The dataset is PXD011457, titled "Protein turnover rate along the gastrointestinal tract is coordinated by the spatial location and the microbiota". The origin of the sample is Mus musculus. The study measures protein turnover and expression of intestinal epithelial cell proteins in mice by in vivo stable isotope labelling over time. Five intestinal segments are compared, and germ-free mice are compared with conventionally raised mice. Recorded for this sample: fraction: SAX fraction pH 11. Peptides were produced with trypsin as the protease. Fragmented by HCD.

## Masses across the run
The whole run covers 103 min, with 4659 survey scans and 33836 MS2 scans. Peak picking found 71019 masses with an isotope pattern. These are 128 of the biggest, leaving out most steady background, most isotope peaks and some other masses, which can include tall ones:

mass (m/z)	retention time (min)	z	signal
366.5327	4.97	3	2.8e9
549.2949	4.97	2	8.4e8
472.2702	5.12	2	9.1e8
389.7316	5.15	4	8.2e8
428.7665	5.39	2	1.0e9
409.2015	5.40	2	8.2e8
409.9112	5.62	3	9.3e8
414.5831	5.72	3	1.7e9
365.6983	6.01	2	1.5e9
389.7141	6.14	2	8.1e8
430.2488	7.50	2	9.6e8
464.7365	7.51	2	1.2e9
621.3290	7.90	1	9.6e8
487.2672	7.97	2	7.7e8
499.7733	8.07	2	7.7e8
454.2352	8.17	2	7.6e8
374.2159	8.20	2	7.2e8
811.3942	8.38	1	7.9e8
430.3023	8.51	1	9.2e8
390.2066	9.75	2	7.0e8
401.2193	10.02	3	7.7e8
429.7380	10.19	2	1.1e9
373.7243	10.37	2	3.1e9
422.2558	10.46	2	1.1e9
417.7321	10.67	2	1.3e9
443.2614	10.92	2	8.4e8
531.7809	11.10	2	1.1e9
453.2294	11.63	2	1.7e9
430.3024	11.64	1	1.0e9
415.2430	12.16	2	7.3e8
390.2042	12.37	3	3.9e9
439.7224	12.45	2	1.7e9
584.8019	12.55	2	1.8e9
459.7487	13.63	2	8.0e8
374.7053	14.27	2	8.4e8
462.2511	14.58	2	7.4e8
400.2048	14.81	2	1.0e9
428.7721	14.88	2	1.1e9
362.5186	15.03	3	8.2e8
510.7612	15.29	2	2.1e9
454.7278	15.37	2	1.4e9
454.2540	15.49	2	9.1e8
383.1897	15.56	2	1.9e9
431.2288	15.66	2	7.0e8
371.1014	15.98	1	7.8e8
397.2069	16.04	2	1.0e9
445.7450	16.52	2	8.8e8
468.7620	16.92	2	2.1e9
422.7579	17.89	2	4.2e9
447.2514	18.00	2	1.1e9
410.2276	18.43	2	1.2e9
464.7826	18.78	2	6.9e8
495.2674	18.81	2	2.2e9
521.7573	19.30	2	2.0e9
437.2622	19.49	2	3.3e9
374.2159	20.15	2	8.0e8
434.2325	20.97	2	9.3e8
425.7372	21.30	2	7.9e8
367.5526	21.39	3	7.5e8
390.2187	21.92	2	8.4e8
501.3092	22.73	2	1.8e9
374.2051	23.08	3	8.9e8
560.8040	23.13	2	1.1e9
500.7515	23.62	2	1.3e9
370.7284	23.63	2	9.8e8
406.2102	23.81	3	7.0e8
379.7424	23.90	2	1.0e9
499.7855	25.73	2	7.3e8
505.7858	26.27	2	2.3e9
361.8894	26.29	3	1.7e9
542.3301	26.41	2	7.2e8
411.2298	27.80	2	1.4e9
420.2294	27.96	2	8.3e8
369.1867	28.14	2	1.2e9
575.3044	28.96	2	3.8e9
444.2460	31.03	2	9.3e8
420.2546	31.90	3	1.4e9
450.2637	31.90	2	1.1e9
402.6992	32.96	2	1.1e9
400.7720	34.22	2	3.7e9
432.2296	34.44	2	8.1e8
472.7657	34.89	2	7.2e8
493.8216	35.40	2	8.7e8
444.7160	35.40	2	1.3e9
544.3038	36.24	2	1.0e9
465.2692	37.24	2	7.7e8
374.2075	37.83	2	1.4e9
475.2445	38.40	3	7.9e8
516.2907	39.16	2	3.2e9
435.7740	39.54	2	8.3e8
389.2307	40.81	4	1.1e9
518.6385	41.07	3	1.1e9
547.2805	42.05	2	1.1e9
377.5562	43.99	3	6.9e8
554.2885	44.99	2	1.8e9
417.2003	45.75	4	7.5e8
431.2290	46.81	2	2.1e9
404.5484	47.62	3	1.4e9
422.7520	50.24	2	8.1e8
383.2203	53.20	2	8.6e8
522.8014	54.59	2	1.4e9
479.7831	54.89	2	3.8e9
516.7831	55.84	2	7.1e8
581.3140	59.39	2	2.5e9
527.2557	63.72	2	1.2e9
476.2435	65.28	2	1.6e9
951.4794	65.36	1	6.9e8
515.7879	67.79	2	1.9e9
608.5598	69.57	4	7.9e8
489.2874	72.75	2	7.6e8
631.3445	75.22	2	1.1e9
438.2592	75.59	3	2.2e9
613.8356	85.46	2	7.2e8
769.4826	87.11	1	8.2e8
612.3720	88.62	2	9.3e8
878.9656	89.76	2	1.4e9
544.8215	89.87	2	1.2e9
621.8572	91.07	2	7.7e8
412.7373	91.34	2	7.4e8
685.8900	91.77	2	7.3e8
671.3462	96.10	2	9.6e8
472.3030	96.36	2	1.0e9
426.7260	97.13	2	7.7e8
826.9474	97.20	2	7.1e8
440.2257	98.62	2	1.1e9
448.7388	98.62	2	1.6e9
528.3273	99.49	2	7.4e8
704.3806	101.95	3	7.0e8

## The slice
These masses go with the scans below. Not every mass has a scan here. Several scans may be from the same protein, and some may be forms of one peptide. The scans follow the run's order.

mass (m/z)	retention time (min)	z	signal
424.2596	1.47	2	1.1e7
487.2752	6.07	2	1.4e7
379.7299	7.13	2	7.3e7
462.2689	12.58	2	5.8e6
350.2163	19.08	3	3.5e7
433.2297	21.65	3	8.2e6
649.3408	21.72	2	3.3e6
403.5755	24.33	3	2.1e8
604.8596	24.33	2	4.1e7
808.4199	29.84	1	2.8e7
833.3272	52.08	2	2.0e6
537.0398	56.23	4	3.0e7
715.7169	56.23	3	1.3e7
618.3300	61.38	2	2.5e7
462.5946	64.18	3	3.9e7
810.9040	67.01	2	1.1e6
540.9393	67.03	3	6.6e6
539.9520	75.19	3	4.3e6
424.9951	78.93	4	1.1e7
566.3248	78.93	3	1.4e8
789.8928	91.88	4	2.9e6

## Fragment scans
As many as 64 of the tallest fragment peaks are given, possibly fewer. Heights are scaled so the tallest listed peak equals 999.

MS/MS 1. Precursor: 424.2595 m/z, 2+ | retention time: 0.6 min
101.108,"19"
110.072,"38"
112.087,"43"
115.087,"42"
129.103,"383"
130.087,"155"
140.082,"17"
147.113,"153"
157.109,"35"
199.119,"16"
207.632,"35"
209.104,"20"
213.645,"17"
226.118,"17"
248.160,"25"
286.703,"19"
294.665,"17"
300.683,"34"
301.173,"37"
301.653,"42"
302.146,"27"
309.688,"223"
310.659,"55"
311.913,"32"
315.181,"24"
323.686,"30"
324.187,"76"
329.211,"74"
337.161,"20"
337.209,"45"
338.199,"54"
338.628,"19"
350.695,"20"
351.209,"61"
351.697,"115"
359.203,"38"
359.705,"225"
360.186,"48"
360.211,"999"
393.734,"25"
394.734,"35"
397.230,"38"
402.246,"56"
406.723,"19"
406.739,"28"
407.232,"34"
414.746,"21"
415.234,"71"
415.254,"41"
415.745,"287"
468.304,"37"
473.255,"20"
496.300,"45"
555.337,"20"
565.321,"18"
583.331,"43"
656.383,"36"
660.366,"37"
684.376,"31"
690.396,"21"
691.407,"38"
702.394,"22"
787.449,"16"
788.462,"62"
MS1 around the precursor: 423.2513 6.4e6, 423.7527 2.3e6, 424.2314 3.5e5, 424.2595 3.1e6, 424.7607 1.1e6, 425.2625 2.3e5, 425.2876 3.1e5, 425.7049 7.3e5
Marked peaks:
mz,ion
147.113,y1
248.160,y2
691.407,y6
300.683,b5++
351.209,b6++
129.103,y1-H2O
130.087,y1-NH3
397.230,b3-NH3
496.300,b4-NH3
583.331,b5-NH3
684.376,b6-NH3
415.254,prec-H2O++
415.745,prec-NH3++
101.108,immonium K
112.087,immonium R-NH3
Top candidate: RTRVSTK
ID confidence: 0.90

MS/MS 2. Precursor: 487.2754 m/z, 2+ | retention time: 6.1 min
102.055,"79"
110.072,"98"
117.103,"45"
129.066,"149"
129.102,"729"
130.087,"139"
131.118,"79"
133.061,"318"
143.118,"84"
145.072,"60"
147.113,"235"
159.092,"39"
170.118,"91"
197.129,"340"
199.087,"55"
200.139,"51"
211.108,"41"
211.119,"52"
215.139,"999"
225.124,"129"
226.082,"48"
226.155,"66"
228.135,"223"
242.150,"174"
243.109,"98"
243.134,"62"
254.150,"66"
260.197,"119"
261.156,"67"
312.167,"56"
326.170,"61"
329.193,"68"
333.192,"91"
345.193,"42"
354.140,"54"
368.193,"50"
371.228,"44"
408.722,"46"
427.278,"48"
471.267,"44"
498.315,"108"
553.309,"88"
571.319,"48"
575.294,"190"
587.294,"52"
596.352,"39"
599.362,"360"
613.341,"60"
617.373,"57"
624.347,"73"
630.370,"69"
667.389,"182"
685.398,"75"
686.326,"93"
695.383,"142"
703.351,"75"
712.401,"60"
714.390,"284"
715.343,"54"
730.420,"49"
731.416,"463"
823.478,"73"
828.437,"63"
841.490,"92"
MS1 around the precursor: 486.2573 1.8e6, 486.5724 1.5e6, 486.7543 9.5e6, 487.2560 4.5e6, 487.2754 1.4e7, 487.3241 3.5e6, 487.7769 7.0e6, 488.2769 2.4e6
Marked peaks:
mz,ion
133.061,y1
261.156,y2
630.370,y6
731.416,y7
243.134,b2
571.319,b5
841.490,b8
613.341,y6-NH3
714.390,y7-NH3
225.124,b2-H2O
326.170,b3-H2O
553.309,b5-H2O
624.347,b6-H2O
695.383,b7-H2O
823.478,b8-H2O
102.055,a1
215.139,a2
329.193,internal TAR
427.278,internal RAAK
Top candidate: EITARAAKN
ID confidence: 0.99

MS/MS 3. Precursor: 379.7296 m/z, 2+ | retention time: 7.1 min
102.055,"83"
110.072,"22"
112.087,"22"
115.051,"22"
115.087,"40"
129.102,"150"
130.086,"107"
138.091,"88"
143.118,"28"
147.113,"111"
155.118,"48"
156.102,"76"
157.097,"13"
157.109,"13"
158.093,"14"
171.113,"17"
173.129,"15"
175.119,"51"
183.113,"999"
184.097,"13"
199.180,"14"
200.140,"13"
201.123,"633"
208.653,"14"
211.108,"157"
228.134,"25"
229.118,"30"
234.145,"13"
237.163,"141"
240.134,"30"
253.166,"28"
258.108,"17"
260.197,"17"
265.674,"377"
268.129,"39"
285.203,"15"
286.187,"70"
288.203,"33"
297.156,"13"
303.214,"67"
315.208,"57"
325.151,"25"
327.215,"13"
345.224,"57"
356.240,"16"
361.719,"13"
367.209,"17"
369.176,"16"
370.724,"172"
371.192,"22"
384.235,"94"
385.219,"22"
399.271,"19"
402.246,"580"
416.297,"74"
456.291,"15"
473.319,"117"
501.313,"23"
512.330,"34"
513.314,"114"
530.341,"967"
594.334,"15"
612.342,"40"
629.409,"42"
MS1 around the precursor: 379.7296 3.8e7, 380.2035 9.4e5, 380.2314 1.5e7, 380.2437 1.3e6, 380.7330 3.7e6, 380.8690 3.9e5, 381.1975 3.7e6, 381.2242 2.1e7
Marked peaks:
mz,ion
147.113,y1
303.214,y2
416.297,y3
473.319,y4
237.163,y4++
530.341,y5
265.674,y5++
629.409,y6
315.208,y6++
229.118,b2
612.342,b6
129.102,y1-H2O
130.086,y1-NH3
285.203,y2-H2O
286.187,y2-NH3
399.271,y3-NH3
456.291,y4-NH3
513.314,y5-NH3
211.108,b2-H2O
268.129,b3-H2O
325.151,b4-H2O
594.334,b6-H2O
102.055,a1
201.123,a2
370.724,prec-H2O++
115.051,internal GG
143.118,internal GL-CO
157.097,internal VG
171.113,internal GL
228.134,internal GGL
327.215,internal GLR
384.235,internal GGLR
112.087,immonium R-NH3
Top candidate: EVGGLRK
ID confidence: 0.99

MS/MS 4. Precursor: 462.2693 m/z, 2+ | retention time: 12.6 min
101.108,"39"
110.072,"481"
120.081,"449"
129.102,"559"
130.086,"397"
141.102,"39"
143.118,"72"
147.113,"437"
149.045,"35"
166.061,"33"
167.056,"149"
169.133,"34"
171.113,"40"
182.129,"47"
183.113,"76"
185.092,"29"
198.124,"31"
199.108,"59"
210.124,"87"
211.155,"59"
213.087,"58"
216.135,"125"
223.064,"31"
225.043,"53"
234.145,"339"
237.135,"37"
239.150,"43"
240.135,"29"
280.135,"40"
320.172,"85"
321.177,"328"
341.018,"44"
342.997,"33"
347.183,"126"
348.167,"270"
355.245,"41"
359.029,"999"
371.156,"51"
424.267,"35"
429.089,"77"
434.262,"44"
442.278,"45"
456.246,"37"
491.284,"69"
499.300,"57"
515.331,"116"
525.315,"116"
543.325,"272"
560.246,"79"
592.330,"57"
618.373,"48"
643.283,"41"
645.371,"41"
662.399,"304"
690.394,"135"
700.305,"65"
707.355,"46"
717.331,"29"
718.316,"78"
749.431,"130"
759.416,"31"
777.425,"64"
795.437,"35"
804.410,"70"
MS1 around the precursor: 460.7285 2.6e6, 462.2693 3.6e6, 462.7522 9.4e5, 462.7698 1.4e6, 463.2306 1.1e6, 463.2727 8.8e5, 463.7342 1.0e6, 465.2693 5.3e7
Marked peaks:
mz,ion
147.113,y1
234.145,y2
355.245,b3
442.278,b4
543.325,b5
690.394,b6
777.425,b7
129.102,y1-H2O
130.086,y1-NH3
216.135,y2-H2O
239.150,b2-NH3
424.267,b4-H2O
525.315,b5-H2O
759.416,b7-H2O
515.331,a5
662.399,a6
749.431,a7
101.108,immonium K
120.081,immonium F
Top candidate: RVVSTFSK
ID confidence: 0.99

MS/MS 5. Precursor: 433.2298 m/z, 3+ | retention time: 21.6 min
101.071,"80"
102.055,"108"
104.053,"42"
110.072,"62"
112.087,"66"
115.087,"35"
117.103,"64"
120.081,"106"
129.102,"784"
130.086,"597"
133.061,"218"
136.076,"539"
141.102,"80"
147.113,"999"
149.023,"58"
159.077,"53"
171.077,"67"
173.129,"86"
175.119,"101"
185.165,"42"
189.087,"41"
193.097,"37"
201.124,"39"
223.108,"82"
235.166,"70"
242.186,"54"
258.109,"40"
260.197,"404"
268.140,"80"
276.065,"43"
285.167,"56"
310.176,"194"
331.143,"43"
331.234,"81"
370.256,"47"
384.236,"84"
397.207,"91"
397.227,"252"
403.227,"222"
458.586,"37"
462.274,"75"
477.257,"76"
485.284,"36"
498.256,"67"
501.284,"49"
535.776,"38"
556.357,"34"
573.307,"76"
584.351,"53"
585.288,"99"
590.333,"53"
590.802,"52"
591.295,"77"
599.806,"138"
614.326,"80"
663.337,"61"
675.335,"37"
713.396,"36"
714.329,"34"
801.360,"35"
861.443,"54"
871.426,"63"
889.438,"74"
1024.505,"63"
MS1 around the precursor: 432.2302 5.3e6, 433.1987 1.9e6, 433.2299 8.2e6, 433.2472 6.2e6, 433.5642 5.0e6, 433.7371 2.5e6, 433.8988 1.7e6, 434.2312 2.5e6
Marked peaks:
mz,ion
147.113,y1
310.176,y2
397.207,y3
498.256,y4
585.288,y5
714.329,y6
801.360,y7
535.776,y9++
599.806,y10++
384.236,b3
584.351,b5
713.396,b6
129.102,y1-H2O
130.086,y1-NH3
590.802,y10-H2O++
591.295,y10-NH3++
556.357,a5
171.077,internal ST-H2O
173.129,internal LS-CO
189.087,internal ST
201.124,internal LS
285.167,internal QR
485.284,internal QRLS
101.071,immonium Q
102.055,immonium E
112.087,immonium R-NH3
136.076,immonium Y
Top candidate: VQRLSESTSYK
ID confidence: 0.99

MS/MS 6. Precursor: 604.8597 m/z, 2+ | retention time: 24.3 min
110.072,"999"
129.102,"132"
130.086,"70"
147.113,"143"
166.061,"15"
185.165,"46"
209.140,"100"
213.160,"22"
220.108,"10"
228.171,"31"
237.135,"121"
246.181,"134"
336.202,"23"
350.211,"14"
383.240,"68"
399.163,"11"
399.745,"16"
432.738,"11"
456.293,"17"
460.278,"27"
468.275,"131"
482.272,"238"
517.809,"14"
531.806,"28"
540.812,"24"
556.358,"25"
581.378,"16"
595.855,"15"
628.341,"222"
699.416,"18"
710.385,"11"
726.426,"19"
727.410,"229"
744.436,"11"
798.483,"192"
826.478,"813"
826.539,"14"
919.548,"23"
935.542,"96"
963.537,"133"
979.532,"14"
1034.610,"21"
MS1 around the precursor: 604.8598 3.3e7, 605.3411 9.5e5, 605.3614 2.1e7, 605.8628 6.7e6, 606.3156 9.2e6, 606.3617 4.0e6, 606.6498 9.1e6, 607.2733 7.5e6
Marked peaks:
mz,ion
147.113,y1
246.181,y2
383.240,y3
581.378,y5
213.160,b2
456.293,b4
628.341,b6
727.410,b7
826.478,b8
963.537,b9
482.272,b9++
531.806,b10++
129.102,y1-H2O
130.086,y1-NH3
228.171,y2-H2O
979.532,y9-NH3
710.385,b7-NH3
185.165,a2
699.416,a7
798.483,a8
935.542,a9
595.855,prec-H2O++
209.140,internal VH-CO
237.135,internal VH
336.202,internal VVH
110.072,immonium H
Top candidate: VLSRGDVVHVK
ID confidence: 0.99

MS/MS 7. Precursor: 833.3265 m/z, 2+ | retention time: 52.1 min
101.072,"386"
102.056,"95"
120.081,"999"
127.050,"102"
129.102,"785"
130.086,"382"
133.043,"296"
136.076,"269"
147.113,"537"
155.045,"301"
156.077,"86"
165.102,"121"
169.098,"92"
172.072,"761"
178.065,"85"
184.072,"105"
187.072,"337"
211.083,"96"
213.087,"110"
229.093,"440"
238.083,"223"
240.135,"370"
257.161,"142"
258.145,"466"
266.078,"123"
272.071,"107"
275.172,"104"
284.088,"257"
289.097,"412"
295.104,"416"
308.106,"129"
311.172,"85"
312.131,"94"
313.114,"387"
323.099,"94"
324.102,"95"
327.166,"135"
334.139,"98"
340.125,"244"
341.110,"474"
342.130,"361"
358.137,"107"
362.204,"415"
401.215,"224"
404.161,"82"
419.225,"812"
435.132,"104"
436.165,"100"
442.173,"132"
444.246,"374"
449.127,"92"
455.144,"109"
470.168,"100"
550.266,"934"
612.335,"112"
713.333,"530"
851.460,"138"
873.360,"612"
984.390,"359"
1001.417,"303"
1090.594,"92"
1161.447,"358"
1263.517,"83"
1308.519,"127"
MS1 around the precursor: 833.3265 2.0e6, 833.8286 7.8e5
Marked peaks:
mz,ion
147.113,y1
275.172,y2
362.204,y3
419.225,y4
550.266,y5
713.333,y6
873.360,y7
1001.417,y8
1161.447,y9
1308.519,y10
172.072,b2
229.093,b3
358.137,b4
129.102,y1-H2O
130.086,y1-NH3
257.161,y2-H2O
258.145,y2-NH3
401.215,y4-H2O
984.390,y8-NH3
155.045,b2-NH3
211.083,b3-H2O
340.125,b4-H2O
341.110,b4-NH3
187.072,internal GE
289.097,internal C(cam)Q
308.106,internal FC(cam)
324.102,internal C(cam)Y
334.139,internal GEF
404.161,internal MGSQ
436.165,internal FC(cam)Q
449.127,internal C(cam)QC(cam)
455.144,internal C(cam)YM
101.072,immonium Q
102.056,immonium E
120.081,immonium F
133.043,immonium C(cam)
136.076,immonium Y
Top candidate: GNGEFC(cam)QC(cam)YMGSQK
ID confidence: 0.99

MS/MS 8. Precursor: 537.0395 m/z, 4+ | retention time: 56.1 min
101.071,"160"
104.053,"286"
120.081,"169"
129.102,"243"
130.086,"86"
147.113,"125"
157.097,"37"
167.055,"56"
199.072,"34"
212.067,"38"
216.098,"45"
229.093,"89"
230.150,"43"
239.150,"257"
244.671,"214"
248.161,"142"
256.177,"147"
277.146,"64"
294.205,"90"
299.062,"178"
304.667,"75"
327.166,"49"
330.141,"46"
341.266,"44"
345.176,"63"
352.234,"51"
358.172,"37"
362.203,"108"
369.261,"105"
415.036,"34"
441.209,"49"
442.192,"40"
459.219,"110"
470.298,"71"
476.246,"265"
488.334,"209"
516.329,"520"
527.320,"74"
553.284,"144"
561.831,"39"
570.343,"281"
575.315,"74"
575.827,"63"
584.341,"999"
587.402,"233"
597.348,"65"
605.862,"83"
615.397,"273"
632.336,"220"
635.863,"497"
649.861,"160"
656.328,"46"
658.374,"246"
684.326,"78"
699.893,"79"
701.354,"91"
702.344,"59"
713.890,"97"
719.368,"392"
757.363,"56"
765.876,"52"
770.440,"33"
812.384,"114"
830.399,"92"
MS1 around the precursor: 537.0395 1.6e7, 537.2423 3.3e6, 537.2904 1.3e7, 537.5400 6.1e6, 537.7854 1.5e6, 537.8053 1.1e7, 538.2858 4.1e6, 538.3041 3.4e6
Marked peaks:
mz,ion
147.113,y1
248.161,y2
362.203,y3
476.246,y4
575.315,y5
632.336,y6
719.368,y7
765.876,y14++
256.177,b2
369.261,b3
516.329,b4
615.397,b5
470.298,b8++
527.320,b9++
584.341,b10++
649.861,b11++
713.890,b12++
129.102,y1-H2O
130.086,y1-NH3
230.150,y2-H2O
345.176,y3-NH3
459.219,y4-NH3
701.354,y7-H2O
702.344,y7-NH3
830.399,y8-NH3
757.363,y14-NH3++
239.150,b2-NH3
120.081,b2-NH3++
352.234,b3-NH3
575.827,b10-NH3++
341.266,a3
488.334,a4
587.402,a5
157.097,internal GV
216.098,internal QS
229.093,internal NN
330.141,internal NNT
358.172,internal SGVN
553.284,internal PARNN
684.326,internal PARNNM
101.071,immonium Q
104.053,immonium M
Top candidate: VRIFVPARNNMQSGVNNTK
ID confidence: 0.99

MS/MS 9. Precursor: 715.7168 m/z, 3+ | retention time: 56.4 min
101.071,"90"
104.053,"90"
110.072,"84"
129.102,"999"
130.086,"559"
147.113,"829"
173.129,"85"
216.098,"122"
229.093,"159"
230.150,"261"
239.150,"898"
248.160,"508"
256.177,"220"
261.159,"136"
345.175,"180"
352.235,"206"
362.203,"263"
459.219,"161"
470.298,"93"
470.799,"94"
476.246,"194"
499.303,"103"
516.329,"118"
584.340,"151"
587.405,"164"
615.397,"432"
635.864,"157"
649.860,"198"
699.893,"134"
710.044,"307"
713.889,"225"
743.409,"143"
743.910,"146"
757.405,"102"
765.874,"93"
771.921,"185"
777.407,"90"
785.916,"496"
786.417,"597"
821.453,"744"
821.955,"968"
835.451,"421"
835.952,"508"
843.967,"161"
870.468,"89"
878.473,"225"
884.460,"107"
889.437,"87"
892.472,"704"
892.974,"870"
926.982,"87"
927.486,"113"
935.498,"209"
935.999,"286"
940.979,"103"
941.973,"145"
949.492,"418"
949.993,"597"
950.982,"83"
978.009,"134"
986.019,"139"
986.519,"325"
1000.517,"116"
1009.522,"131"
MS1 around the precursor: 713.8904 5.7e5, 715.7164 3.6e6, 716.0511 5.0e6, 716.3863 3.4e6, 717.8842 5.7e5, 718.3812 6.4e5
The same neutral mass as scan 8, at another charge and at about the same time. Shared peaks include that scan's b10++, b11++, b12++, y1, y2, y3, y4 and y14++.
Marked peaks:
mz,ion
147.113,y1
248.160,y2
362.203,y3
476.246,y4
765.874,y14++
256.177,b2
516.329,b4
615.397,b5
470.298,b8++
584.340,b10++
649.860,b11++
713.889,b12++
757.405,b13++
785.916,b14++
835.451,b15++
892.472,b16++
949.492,b17++
129.102,y1-H2O
130.086,y1-NH3
230.150,y2-H2O
345.175,y3-NH3
459.219,y4-NH3
239.150,b2-NH3
352.235,b3-NH3
499.303,b4-NH3
777.407,b14-NH3++
940.979,b17-NH3++
587.405,a5
710.044,prec-NH3+++
216.098,internal QS
229.093,internal NN
261.159,internal IF
101.071,immonium Q
104.053,immonium M
470.799,b8++ M+1
786.417,b14++ M+1
835.952,b15++ M+1
892.974,b16++ M+1
949.993,b17++ M+1
Top candidate: VRIFVPARNNMQSGVNNTK
ID confidence: 0.99

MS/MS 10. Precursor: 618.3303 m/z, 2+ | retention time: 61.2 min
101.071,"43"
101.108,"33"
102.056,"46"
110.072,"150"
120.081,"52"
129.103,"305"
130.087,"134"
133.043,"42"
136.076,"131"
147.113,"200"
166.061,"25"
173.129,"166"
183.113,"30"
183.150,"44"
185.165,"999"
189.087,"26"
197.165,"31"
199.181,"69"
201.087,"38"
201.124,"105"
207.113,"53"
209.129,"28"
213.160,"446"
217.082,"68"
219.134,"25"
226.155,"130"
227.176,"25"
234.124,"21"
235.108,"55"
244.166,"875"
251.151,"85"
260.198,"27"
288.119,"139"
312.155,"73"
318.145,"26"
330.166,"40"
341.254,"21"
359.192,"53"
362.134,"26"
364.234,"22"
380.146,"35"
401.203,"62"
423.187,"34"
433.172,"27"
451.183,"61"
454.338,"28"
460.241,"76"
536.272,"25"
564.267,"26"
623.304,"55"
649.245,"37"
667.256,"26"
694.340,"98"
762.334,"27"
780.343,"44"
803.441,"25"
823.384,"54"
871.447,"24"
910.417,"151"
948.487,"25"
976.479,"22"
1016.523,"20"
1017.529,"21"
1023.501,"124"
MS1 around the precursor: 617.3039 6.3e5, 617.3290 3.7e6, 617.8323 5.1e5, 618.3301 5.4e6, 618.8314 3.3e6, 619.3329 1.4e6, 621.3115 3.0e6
Marked peaks:
mz,ion
147.113,y1
244.166,y2
359.192,y3
460.241,y4
623.304,y5
312.155,y5++
694.340,y6
823.384,y7
910.417,y8
1023.501,y9
213.160,b2
129.103,y1-H2O
130.087,y1-NH3
226.155,y2-H2O
185.165,a2
173.129,internal LS-CO
183.113,internal LS-H2O
189.087,internal SE-CO
199.181,internal IL-CO
201.087,internal EA
201.124,internal LS
207.113,internal AY-CO
217.082,internal SE
227.176,internal IL
235.108,internal AY
288.119,internal SEA
330.166,internal LSE
362.134,internal YTD-H2O
380.146,internal YTD
401.203,internal LSEA
451.183,internal SEAY
101.108,immonium K
102.056,immonium E
136.076,immonium Y
Top candidate: VILSEAYTDPK
ID confidence: 0.99

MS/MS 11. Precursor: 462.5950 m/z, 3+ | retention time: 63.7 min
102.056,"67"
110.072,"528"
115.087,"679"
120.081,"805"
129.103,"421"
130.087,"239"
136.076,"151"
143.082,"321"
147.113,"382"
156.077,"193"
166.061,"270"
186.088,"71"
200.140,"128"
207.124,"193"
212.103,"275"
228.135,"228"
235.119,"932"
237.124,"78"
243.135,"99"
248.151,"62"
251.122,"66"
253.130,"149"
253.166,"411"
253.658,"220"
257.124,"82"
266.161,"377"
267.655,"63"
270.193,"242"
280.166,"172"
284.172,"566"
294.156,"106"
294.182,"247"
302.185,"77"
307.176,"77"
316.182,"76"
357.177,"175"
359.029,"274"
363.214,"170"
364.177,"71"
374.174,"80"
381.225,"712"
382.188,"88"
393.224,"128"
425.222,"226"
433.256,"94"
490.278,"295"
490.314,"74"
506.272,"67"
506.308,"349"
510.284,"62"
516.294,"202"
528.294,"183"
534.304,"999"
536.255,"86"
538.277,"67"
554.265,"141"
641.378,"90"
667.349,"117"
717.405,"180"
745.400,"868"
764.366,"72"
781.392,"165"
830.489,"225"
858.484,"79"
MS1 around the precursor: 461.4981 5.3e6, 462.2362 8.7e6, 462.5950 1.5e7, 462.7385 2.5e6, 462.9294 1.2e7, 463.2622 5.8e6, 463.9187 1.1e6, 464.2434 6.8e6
Marked peaks:
mz,ion
147.113,y1
284.172,y2
381.225,y3
528.294,y4
641.378,y5
270.193,b2
433.256,b3
534.304,b4
267.655,b4++
316.182,b5++
745.400,b6
858.484,b7
129.103,y1-H2O
130.087,y1-NH3
266.161,y2-H2O
363.214,y3-H2O
510.284,y4-H2O
253.166,b2-NH3
516.294,b4-H2O
307.176,b5-H2O++
506.308,a4
717.405,a6
830.489,a7
200.140,internal NI-CO
207.124,internal PH-CO
212.103,internal PN
228.135,internal NI
235.119,internal PH
382.188,internal FPH
110.072,immonium H
120.081,immonium F
136.076,immonium Y
Top candidate: LRYTPNIFPHK
ID confidence: 0.99

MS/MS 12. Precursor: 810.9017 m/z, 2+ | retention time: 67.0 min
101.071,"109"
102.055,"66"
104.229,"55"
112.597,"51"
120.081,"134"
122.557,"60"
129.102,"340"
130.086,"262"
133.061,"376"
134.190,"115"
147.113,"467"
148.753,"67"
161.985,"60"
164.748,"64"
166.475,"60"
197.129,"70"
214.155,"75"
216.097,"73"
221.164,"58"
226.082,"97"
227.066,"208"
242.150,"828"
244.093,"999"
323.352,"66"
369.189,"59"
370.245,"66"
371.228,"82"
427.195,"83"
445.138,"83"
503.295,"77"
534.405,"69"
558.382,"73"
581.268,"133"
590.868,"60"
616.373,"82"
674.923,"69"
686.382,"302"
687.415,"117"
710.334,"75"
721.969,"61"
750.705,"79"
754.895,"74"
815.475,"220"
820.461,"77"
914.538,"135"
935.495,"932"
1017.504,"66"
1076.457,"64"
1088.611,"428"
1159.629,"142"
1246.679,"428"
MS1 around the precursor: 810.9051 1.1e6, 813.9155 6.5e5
Marked peaks:
mz,ion
147.113,y1
503.295,y4
616.373,y5
687.415,y6
815.475,y7
914.538,y8
1088.611,y10
1159.629,y11
1246.679,y12
244.093,b2
129.102,y1-H2O
130.086,y1-NH3
226.082,b2-H2O
227.066,b2-NH3
445.138,b4-NH3
216.097,a2
101.071,immonium Q
102.055,immonium E
Top candidate: DQMSASSVQALAERK
ID confidence: 0.99

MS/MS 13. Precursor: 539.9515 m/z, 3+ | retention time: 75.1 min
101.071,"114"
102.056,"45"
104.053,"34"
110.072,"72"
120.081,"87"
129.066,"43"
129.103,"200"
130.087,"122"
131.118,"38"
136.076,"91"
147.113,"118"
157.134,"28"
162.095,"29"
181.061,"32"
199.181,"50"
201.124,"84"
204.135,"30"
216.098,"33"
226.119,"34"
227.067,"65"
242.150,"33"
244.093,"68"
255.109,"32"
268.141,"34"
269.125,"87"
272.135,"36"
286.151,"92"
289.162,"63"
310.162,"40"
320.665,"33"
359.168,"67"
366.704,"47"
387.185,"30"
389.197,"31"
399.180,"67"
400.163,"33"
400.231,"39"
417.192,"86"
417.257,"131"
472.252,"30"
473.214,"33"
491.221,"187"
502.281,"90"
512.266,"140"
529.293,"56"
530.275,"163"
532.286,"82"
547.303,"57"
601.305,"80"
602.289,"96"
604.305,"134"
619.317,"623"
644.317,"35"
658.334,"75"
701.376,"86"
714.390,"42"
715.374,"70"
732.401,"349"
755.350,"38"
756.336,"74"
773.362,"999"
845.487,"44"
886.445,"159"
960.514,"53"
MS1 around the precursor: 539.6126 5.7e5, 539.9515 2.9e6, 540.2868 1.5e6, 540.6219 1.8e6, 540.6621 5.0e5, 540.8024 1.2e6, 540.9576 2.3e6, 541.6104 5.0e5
Marked peaks:
mz,ion
147.113,y1
417.257,y3
532.286,y4
619.317,y5
310.162,y5++
732.401,y6
366.704,y6++
845.487,y7
960.514,y8
286.151,b2
417.192,b3
530.275,b4
658.334,b5
773.362,b6
387.185,b6++
886.445,b7
129.103,y1-H2O
130.087,y1-NH3
400.231,y3-NH3
602.289,y5-NH3
714.390,y6-H2O
715.374,y6-NH3
268.141,b2-H2O
269.125,b2-NH3
399.180,b3-H2O
400.163,b3-NH3
512.266,b4-H2O
320.665,b5-H2O++
755.350,b6-H2O
756.336,b6-NH3
102.056,a1
389.197,a3
502.281,a4
201.124,internal LS
216.098,internal QD-CO
242.150,internal LQ
244.093,internal QD
272.135,internal DR
359.168,internal SDR
472.252,internal LSDR
473.214,internal SDRN
529.293,internal RMLQ
101.071,immonium Q
104.053,immonium M
Top candidate: ERMLQDLLSDRNK
ID confidence: 0.99

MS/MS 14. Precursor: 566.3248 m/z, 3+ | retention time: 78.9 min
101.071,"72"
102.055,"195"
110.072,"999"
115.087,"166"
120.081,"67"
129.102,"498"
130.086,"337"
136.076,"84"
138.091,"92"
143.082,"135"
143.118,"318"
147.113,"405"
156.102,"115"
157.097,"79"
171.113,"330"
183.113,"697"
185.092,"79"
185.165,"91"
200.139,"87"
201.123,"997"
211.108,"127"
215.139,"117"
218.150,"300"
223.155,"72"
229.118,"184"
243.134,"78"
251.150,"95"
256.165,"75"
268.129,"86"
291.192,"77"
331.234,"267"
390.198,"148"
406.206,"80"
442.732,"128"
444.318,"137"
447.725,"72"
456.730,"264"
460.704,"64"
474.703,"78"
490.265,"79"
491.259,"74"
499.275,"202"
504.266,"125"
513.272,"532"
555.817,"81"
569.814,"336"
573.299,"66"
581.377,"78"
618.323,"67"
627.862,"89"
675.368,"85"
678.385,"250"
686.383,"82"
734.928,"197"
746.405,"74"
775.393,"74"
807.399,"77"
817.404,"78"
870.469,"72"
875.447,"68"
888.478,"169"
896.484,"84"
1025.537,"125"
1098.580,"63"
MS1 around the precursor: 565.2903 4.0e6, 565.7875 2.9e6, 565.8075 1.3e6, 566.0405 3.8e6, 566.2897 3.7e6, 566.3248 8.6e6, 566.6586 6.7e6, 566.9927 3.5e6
Marked peaks:
mz,ion
147.113,y1
218.150,y2
331.234,y3
444.318,y4
581.377,y5
291.192,y5++
627.862,y11++
678.385,y12++
734.928,y13++
229.118,b2
686.383,b6
129.102,y1-H2O
130.086,y1-NH3
200.139,y2-H2O
211.108,b2-H2O
896.484,b8-H2O
1098.580,b10-H2O
618.323,b11-H2O++
102.055,a1
201.123,a2
215.139,internal LT
223.155,internal HL-CO
251.150,internal HL
110.072,immonium H
Top candidate: EVLTSRLDTTHLLAK
ID confidence: 0.99

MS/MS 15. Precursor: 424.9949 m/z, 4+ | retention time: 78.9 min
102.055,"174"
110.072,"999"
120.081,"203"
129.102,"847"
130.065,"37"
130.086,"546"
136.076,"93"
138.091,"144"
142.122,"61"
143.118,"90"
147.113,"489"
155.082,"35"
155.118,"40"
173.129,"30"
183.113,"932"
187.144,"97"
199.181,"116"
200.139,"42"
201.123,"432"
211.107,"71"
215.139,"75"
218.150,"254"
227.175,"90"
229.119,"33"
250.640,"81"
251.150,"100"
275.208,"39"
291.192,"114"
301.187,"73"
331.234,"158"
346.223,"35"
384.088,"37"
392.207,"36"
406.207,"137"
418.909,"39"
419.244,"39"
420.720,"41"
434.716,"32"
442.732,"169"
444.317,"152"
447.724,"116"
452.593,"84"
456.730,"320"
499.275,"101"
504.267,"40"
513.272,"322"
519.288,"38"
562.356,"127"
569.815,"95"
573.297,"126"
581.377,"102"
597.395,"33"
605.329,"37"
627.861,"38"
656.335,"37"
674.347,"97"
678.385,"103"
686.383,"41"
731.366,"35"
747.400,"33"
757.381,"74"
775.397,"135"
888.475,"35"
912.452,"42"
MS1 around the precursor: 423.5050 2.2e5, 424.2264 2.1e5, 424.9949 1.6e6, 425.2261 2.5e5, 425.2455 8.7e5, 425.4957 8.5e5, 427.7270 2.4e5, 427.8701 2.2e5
The same neutral mass as scan 14, in a different charge state and at about the same time. The peaks in common include scan 14's y1, y2, y3, y4, y5, y5++, y11++ and y12++.
Marked peaks:
mz,ion
147.113,y1
218.150,y2
331.234,y3
444.317,y4
581.377,y5
291.192,y5++
627.861,y11++
418.909,y11+++
678.385,y12++
452.593,y12+++
229.119,b2
686.383,b6
129.102,y1-H2O
130.086,y1-NH3
200.139,y2-H2O
211.107,b2-H2O
102.055,a1
201.123,a2
187.144,internal LT-CO
199.181,internal LL-CO
215.139,internal LT
227.175,internal LL
251.150,internal HL
110.072,immonium H
419.244,y11+++ M+1
Top candidate: EVLTSRLDTTHLLAK
ID confidence: 0.99

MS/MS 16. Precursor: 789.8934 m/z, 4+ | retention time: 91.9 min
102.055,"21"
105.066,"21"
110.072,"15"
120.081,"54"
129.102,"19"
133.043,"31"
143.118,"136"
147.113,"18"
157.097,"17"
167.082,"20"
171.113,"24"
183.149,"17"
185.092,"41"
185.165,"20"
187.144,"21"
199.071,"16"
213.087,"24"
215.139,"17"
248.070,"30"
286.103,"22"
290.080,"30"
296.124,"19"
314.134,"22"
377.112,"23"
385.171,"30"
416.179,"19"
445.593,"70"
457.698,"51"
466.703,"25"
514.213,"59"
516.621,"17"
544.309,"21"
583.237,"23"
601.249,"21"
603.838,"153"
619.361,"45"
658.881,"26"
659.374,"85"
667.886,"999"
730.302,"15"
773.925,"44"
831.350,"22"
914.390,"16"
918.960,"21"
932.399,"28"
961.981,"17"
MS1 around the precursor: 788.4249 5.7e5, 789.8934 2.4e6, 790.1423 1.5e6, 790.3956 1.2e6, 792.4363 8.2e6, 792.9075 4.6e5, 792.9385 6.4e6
Marked peaks:
mz,ion
147.113,y1
619.361,y11++
667.886,y12++
445.593,y12+++
773.925,y14++
961.981,y17++
171.113,b2
129.102,y1-H2O
658.881,y12-H2O++
659.374,y12-NH3++
143.118,a2
157.097,internal PS-CO
167.082,internal PS-H2O
185.092,internal PS
187.144,internal TL-CO
213.087,internal PD
215.139,internal TL
248.070,internal SC(cam)
290.080,internal C(cam)E
296.124,internal PSE-H2O
314.134,internal PSE
377.112,internal SC(cam)E
385.171,internal PSEA
514.213,internal PSEAE
601.249,internal PSEAES
102.055,immonium E
120.081,immonium F
133.043,immonium C(cam)
Top candidate: GIPSEAESFTTLSC(cam)EPDPPNAPRIANRTK at M+1
ID confidence: 0.60
Runners-up: something else - 0.40

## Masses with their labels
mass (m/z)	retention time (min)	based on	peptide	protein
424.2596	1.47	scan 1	RTRVSTK	Ndufs4
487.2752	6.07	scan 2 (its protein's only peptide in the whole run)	EITARAAKN	Ptpmt1 (rests on one peptide)
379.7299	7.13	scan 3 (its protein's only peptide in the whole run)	EVGGLRK	Slc39a7 (rests on one peptide)
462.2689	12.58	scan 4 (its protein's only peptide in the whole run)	RVVSTFSK	Virma (rests on one peptide)
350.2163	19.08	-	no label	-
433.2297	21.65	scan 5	VQRLSESTSYK	Fndc3a
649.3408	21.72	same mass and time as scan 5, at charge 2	VQRLSESTSYK	Fndc3a
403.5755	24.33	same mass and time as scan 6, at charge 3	VLSRGDVVHVK	Ppa2
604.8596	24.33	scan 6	VLSRGDVVHVK	Ppa2
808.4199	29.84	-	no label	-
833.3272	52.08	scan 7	GNGEFC(cam)QC(cam)YMGSQK	Fndc3a
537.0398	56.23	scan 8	VRIFVPARNNMQSGVNNTK	Ndufs4
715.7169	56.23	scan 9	VRIFVPARNNMQSGVNNTK	Ndufs4
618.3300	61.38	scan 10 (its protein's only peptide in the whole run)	VILSEAYTDPK	Tradd (rests on one peptide)
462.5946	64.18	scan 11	LRYTPNIFPHK	Ppa2
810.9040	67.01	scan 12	DQMSASSVQALAERK	Stx6
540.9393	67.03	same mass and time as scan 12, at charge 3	DQMSASSVQALAERK	Stx6
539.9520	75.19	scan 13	ERMLQDLLSDRNK	Pde4dip
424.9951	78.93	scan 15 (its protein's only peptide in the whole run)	EVLTSRLDTTHLLAK	Sdr39u1 (rests on one peptide)
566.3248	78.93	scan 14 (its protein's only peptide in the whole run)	EVLTSRLDTTHLLAK	Sdr39u1 (rests on one peptide)
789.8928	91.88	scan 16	GIPSEAESFTTLSC(cam)EPDPPNAPRIANRTK at M+1 (uncertain)	Fndc3a, if the peptide is right

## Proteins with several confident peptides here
- Scans 1, 8 and 9: 2 peptides of NADH dehydrogenase [ubiquinone] iron-sulfur protein 4, mitochondrial (Ndufs4, Q9CXZ1). These scans cover residues 77-95 and 169-175 of its 175 residues.
- Scans 5 and 7: 2 peptides of Fibronectin type-III domain-containing protein 3A (Fndc3a, Q8BX90). These scans cover residues 413-426 and 1010-1020 of its 1198 residues. Scan 16 may belong here too.
- Scans 6 and 11: 2 peptides of Inorganic pyrophosphatase 2, mitochondrial (Ppa2, Q91VM9). These scans cover residues 121-131 and 172-182 of its 330 residues.